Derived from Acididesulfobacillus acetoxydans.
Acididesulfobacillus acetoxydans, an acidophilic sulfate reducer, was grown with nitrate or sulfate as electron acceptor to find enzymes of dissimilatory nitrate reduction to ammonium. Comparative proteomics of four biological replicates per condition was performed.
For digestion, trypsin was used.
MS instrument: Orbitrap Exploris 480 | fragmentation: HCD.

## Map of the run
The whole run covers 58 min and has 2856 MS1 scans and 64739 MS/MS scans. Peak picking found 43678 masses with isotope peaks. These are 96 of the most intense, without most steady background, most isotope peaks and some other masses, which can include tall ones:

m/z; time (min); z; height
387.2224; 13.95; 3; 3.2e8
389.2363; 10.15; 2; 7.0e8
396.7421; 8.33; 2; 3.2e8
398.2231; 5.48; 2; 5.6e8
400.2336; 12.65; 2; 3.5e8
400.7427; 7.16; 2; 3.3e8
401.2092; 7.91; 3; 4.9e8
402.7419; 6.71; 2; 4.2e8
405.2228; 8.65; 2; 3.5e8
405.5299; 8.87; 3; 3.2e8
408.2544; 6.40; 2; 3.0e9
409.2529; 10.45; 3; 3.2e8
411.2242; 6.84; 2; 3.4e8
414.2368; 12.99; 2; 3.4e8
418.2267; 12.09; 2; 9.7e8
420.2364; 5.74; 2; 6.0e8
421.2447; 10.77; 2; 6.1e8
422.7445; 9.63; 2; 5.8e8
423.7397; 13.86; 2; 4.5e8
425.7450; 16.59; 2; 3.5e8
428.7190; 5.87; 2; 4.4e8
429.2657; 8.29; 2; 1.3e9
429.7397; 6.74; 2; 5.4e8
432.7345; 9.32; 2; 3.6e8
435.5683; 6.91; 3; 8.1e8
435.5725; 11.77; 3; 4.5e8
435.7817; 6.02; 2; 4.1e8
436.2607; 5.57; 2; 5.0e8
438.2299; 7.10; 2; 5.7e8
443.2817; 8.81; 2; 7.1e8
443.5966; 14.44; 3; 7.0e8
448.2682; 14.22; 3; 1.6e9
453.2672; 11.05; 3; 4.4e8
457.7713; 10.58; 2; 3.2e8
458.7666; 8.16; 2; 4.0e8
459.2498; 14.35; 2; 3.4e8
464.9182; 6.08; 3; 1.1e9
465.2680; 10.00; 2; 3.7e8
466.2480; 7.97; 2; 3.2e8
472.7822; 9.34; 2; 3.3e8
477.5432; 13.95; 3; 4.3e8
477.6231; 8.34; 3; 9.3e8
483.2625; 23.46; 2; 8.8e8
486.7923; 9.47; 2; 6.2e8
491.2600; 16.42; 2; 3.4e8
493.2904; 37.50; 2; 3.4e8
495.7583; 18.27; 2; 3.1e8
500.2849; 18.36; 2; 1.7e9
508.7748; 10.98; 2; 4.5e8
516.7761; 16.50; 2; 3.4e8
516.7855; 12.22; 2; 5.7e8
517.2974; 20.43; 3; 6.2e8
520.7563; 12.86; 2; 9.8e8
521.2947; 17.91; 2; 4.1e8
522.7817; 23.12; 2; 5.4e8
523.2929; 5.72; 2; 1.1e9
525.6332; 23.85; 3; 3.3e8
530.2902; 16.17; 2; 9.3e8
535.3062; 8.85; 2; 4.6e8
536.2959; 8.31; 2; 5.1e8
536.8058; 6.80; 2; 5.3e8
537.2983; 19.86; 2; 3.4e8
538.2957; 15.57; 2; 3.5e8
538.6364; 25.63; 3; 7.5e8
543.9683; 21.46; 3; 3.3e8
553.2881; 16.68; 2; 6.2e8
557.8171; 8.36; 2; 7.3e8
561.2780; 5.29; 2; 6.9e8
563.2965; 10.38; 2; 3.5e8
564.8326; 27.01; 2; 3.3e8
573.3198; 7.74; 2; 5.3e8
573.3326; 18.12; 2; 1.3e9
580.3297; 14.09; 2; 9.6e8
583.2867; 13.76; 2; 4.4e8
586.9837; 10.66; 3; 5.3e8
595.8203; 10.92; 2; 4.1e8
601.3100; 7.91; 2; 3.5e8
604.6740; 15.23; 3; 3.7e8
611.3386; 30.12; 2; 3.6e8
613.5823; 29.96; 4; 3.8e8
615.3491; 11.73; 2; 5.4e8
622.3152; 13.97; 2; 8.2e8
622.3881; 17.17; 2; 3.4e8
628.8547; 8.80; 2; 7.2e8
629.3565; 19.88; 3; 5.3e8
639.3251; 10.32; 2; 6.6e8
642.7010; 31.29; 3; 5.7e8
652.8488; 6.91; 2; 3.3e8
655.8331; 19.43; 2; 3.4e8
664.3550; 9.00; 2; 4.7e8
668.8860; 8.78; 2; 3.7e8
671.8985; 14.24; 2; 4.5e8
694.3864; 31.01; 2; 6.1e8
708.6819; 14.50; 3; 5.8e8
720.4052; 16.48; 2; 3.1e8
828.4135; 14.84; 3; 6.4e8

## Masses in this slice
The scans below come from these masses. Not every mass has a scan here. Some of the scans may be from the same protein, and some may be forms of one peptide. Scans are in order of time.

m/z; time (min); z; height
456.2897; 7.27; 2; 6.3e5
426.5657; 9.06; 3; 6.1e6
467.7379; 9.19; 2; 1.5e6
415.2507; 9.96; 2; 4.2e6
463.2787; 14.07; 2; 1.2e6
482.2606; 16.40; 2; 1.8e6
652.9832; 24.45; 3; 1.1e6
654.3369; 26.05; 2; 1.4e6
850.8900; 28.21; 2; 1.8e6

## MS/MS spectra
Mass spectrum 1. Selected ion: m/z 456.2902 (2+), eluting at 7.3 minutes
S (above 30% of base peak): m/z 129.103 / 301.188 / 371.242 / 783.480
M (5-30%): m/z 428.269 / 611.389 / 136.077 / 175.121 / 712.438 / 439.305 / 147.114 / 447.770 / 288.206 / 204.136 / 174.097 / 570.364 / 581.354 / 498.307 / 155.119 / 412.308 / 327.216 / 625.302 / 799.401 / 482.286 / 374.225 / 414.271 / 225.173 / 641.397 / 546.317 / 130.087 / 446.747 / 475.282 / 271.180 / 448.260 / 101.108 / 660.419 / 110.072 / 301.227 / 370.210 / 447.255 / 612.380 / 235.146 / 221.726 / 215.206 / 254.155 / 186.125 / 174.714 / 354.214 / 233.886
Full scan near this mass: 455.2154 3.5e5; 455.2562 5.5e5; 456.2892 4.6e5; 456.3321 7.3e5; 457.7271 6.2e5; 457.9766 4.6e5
Match: KAAAGVLPGK (0.99)
Source protein: Lactose synthase/undecaprenyldiphospho-muramoylpentapeptide beta-N-acetylglucosaminyltransferase (DEACI_0080, A0A8S0W1K8)
Ions assigned: {"147.114": "y1", "204.136": "y2", "301.188": "y3", "414.271": "y4", "570.364": "y6", "641.397": "y7", "712.438": "y8", "783.480": "y9", "271.180": "b3", "498.307": "b6", "611.389": "b7", "129.103": "y1-H2O", "130.087": "y1-NH3", "186.125": "y2-H2O", "254.155": "b3-NH3", "374.225": "b9-H2O 2+", "101.108": "a1", "447.770": "p-NH3 2+"}

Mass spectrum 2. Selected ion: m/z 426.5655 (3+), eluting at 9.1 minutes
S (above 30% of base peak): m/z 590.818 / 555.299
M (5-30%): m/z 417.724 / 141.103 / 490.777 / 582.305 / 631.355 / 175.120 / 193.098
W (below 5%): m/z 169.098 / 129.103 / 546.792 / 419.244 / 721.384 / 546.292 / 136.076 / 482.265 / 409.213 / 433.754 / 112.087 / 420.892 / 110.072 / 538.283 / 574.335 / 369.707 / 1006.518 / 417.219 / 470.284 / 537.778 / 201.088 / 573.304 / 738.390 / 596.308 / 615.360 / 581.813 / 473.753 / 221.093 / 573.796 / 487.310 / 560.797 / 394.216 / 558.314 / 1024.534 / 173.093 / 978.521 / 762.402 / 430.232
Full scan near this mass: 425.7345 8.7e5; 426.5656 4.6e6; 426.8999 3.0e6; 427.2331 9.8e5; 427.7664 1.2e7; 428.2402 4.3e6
Match: PAENKYRPFR (0.99)
Source protein: Benzoyl-CoA reductase subunit B (DEACI_1856, A0A8S0VWT2)
Ions assigned: {"175.120": "y1", "419.244": "y3", "369.707": "y5 2+", "433.754": "y6 2+", "490.777": "y7 2+", "555.299": "y8 2+", "590.818": "y9 2+", "394.216": "y9 3+", "169.098": "b2", "430.232": "b7 2+", "558.314": "y4-NH3", "721.384": "y5-NH3", "482.265": "y7-NH3 2+", "546.292": "y8-H2O 2+", "581.813": "y9-H2O 2+", "582.305": "y9-NH3 2+", "141.103": "a2", "420.892": "p-NH3 3+", "173.093": "internal AE-CO", "201.088": "internal AE", "112.087": "imm(R-NH3)", "136.076": "imm(Y)", "546.792": "y8-H2O 2+ M+1"}

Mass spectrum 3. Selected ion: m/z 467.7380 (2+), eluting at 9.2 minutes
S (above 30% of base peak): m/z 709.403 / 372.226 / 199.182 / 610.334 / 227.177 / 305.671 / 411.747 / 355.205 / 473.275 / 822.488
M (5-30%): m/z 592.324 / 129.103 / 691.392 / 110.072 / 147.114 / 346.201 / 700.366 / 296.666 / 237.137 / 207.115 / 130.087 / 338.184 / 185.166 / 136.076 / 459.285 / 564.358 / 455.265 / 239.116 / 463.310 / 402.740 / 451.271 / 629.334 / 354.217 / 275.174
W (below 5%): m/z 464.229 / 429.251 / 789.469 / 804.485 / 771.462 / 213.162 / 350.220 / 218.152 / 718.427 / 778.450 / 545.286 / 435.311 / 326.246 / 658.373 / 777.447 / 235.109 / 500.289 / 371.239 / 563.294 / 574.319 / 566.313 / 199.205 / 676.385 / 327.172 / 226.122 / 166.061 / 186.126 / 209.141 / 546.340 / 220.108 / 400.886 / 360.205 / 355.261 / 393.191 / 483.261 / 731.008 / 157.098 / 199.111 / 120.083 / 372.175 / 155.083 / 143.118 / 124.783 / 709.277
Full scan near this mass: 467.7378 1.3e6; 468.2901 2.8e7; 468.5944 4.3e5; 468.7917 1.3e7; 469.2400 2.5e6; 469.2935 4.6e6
Match: AYAEEPVR (0.90)
Source protein: Benzoyl-CoA reductase subunit B (DEACI_1856, A0A8S0VWT2)
Ions assigned: {"371.239": "y3", "500.289": "y4", "629.334": "y5", "700.366": "y6", "235.109": "b2", "354.217": "y3-NH3", "483.261": "y4-NH3", "207.115": "a2", "136.076": "imm(Y)"}
Likely also present: ILVHTPGAK, charge 2, m/z 468.29; its peaks: y1 147.114, y2 218.152, b2 227.177, y3 275.174, b3 326.246, y4 372.226, y5 473.275, b5 564.358, y6 610.334, y7 709.403, b7 718.427, b8 789.469, y8 822.488

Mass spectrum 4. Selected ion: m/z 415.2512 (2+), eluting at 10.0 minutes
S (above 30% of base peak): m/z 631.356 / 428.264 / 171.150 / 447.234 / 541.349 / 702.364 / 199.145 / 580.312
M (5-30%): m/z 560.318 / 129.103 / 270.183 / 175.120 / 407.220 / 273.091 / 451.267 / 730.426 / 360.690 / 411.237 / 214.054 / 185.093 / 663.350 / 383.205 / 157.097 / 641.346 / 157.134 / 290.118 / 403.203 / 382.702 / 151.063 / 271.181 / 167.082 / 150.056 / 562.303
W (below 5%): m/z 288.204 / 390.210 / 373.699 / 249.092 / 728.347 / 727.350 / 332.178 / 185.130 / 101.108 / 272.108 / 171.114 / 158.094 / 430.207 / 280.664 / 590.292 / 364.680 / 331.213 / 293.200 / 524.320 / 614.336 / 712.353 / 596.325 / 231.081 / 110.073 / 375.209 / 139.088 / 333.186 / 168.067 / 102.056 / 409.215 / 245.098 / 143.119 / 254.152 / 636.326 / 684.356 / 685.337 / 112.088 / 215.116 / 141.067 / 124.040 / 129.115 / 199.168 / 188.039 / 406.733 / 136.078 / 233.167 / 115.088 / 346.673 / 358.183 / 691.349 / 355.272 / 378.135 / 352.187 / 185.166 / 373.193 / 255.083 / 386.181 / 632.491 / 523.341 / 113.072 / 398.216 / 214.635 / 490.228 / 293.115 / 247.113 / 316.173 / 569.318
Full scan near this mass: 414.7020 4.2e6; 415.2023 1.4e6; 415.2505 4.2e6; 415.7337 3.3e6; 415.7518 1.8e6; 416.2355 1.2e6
Match: VVALGGTGR (0.99)
Source protein: Pyruvate kinase (DEACI_3679, A0A8S0XCV2)
Ions assigned: {"175.120": "y1", "333.186": "y3", "390.210": "y4", "447.234": "y5", "560.318": "y6", "280.664": "y6 2+", "631.356": "y7", "730.426": "y8", "199.145": "b2", "270.183": "b3", "158.094": "y1-NH3", "215.116": "y2-NH3", "430.207": "y5-NH3", "171.150": "a2", "406.733": "p-NH3 2+", "143.119": "internal VA-CO", "157.134": "internal AL-CO", "171.114": "internal VA", "185.130": "internal AL", "112.088": "imm(R-NH3)", "129.115": "imm(R)"}

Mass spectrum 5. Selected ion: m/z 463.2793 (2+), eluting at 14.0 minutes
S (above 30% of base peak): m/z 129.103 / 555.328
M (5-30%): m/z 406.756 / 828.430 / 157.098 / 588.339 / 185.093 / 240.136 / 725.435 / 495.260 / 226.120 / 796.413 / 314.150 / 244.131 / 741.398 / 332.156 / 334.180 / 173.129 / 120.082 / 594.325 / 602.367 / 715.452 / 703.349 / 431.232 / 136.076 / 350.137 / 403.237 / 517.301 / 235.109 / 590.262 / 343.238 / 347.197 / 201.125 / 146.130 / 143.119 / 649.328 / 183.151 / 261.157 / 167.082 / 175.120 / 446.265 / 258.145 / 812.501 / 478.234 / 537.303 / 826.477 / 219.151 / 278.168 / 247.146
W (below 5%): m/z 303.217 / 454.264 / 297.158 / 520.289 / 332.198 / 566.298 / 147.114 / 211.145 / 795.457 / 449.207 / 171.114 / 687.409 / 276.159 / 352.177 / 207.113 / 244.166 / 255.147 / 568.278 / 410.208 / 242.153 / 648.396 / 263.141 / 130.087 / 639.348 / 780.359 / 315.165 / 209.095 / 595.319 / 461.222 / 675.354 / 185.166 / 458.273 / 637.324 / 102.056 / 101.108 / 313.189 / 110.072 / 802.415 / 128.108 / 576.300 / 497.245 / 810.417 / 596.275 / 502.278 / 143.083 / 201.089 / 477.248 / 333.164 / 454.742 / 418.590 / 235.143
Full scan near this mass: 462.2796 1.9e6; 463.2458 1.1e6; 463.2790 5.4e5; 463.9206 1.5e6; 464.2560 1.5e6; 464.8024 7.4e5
Match: VTGIPVSPR (0.99)
Source protein: Lactose synthase/undecaprenyldiphospho-muramoylpentapeptide beta-N-acetylglucosaminyltransferase (DEACI_0080, A0A8S0W1K8)
Ions assigned: {"175.120": "y1", "458.273": "y4", "555.328": "y5", "278.168": "y5 2+", "725.435": "y7", "826.477": "y8", "201.125": "b2", "258.145": "b3", "255.147": "y2-NH3", "240.136": "b3-H2O", "173.129": "a2"}
Likely also present: M(+15.99)NKAELVAAVAEK, charge 3, m/z 463.92; its peaks: y1 147.114, y2 276.159, y3 347.197, y4 446.265, b4 461.222, y5 517.301, y6 588.339, b5 590.262, y7 687.409, b6 703.349, b7 802.415

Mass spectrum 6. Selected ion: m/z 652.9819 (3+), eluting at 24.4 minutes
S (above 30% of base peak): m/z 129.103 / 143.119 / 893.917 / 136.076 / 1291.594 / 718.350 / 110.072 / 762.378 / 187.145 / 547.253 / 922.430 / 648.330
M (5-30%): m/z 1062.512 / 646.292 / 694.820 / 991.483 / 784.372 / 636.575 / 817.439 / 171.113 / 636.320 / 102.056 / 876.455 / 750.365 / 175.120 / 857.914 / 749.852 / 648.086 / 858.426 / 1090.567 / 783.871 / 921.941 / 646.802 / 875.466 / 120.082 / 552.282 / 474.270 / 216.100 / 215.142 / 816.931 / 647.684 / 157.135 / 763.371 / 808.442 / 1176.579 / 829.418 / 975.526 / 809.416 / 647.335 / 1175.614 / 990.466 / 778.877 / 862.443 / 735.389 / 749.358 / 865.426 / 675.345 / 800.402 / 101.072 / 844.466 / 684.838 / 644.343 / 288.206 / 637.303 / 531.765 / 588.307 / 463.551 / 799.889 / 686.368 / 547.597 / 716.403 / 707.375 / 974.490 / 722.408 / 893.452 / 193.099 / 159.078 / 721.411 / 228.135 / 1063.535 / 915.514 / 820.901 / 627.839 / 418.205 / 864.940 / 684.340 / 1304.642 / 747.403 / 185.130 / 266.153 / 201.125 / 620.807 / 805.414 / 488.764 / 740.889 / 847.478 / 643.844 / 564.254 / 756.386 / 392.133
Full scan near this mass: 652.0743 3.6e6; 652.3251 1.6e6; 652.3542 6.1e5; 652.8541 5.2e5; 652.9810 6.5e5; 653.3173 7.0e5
Match: AVGYMMELADEQTSRQK (0.99)
Source protein: Lactose synthase/undecaprenyldiphospho-muramoylpentapeptide beta-N-acetylglucosaminyltransferase (DEACI_0080, A0A8S0W1K8)
Ions assigned: {"747.403": "y6", "876.455": "y7", "991.483": "y8", "1062.512": "y9", "531.765": "y9 2+", "1175.614": "y10", "588.307": "y10 2+", "1304.642": "y11", "718.350": "y12 2+", "783.871": "y13 2+", "893.917": "y15 2+", "171.113": "b2", "228.135": "b3", "129.103": "y1-H2O", "143.119": "a2", "392.133": "internal MME", "101.072": "imm(Q)", "102.056": "imm(E)", "136.076": "imm(Y)", "784.372": "y13 2+ M+1"}
Likely also present: TGSIKPHTKFSGEVYVLSKEEGGR, charge 4, m/z 652.36; its peaks: b2 159.078, y1 175.120, y4 418.205, y6 675.345, y7 762.378, y8 875.466

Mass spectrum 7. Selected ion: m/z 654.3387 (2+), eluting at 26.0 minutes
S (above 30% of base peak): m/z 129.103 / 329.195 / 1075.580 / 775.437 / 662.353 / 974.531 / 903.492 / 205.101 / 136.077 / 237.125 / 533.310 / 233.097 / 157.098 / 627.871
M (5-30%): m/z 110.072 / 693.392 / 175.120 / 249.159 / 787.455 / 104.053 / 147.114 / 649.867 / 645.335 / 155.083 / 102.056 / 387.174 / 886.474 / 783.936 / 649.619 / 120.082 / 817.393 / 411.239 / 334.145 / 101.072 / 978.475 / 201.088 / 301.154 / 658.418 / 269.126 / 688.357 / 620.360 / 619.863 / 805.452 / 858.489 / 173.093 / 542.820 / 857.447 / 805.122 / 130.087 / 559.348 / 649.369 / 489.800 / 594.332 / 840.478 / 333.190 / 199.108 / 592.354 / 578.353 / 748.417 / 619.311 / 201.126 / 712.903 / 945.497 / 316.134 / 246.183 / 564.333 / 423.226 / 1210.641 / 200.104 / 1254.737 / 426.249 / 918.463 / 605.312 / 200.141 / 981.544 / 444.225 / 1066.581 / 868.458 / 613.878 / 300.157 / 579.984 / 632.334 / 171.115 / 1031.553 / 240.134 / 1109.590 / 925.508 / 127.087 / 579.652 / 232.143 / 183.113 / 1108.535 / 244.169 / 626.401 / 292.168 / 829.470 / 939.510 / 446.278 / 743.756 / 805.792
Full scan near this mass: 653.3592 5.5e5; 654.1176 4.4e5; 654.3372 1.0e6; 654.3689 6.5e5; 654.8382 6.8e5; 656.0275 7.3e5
Match: TMTAQLESLTGR (0.99)
Source protein: Benzoyl-CoA reductase subunit B (DEACI_1856, A0A8S0VWT2)
Ions assigned: {"175.120": "y1", "232.143": "y2", "333.190": "y3", "446.278": "y4", "533.310": "y5", "662.353": "y6", "775.437": "y7", "903.492": "y8", "974.531": "y9", "1075.580": "y10", "233.097": "b2", "334.145": "b3", "886.474": "y8-NH3", "316.134": "b3-H2O", "387.174": "b4-H2O", "205.101": "a2", "645.335": "p-H2O 2+", "301.154": "internal TAQ", "101.072": "imm(Q)", "102.056": "imm(E)", "104.053": "imm(M)"}

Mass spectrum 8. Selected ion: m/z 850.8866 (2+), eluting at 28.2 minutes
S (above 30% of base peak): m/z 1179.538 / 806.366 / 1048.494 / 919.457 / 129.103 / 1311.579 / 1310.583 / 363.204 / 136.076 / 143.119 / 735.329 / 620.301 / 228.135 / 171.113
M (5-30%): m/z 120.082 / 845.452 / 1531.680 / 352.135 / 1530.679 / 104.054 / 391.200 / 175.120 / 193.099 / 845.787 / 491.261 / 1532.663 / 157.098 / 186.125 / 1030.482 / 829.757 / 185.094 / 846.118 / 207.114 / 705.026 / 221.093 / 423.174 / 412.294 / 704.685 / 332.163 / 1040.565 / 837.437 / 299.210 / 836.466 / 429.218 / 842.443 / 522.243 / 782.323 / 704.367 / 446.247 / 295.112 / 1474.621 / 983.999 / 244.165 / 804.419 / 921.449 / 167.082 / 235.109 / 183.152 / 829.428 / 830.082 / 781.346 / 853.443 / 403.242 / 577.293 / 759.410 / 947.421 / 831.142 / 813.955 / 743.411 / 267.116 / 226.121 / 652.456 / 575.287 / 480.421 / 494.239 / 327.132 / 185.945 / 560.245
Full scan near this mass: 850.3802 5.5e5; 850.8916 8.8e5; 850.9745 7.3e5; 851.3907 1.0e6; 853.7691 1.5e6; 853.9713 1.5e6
Compared with scan 6, this peptide measures about 256.17 Da lighter. Shared peaks include scan 6's b2 and b3. Shifted by that mass: scan 6's y7 to 620.301 (y5 here), y8 to 735.329 (y6 here), y9 to 806.366 (y7 here), y10 to 919.457 (y8 here), y11 to 1048.494 (y9 here).
Match: AVGYMMELADEQTSR (0.99)
Source protein: Lactose synthase/undecaprenyldiphospho-muramoylpentapeptide beta-N-acetylglucosaminyltransferase (DEACI_0080, A0A8S0W1K8)
Ions assigned: {"175.120": "y1", "363.204": "y3", "491.261": "y4", "620.301": "y5", "735.329": "y6", "806.366": "y7", "919.457": "y8", "1048.494": "y9", "1179.538": "y10", "1310.583": "y11", "1530.679": "y13", "171.113": "b2", "228.135": "b3", "391.200": "b4", "522.243": "b5", "782.323": "b7", "1030.482": "y9-H2O", "143.119": "a2", "129.103": "internal VG-CO", "157.098": "internal VG", "193.099": "internal GY-CO", "221.093": "internal GY", "267.116": "internal YM-CO", "295.112": "internal YM", "352.135": "internal GYM", "104.054": "imm(M)", "136.076": "imm(Y)", "1311.579": "y11 M+1", "1531.680": "y13 M+1"}

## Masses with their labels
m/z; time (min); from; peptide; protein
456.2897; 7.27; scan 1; KAAAGVLPGK; Lactose synthase/undecaprenyldiphospho-muramoylpentapeptide beta-N-acetylglucosaminyltransferase (A0A8S0W1K8)
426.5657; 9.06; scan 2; PAENKYRPFR; Benzoyl-CoA reductase subunit B (A0A8S0VWT2)
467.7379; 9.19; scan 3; AYAEEPVR; Benzoyl-CoA reductase subunit B (A0A8S0VWT2)
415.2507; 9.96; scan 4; VVALGGTGR; Pyruvate kinase (A0A8S0XCV2)
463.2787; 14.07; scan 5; VTGIPVSPR; Lactose synthase/undecaprenyldiphospho-muramoylpentapeptide beta-N-acetylglucosaminyltransferase (A0A8S0W1K8)
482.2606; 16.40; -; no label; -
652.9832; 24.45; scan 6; AVGYMMELADEQTSRQK; Lactose synthase/undecaprenyldiphospho-muramoylpentapeptide beta-N-acetylglucosaminyltransferase (A0A8S0W1K8)
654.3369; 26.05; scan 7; TMTAQLESLTGR; Benzoyl-CoA reductase subunit B (A0A8S0VWT2)
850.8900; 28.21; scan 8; AVGYMMELADEQTSR; Lactose synthase/undecaprenyldiphospho-muramoylpentapeptide beta-N-acetylglucosaminyltransferase (A0A8S0W1K8)

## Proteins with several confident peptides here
- Scans 1, 5, 6 and 8: 4 peptides of Lactose synthase/undecaprenyldiphospho-muramoylpentapeptide beta-N-acetylglucosaminyltransferase (DEACI_0080, A0A8S0W1K8). These scans cover residues 177-185, 351-360 and 365-381 of its 383 residues.
- Scans 2, 3 and 7: 3 peptides of Benzoyl-CoA reductase subunit B (DEACI_1856, A0A8S0VWT2). These scans cover residues 2-11, 171-182 and 388-395 of its 409 residues.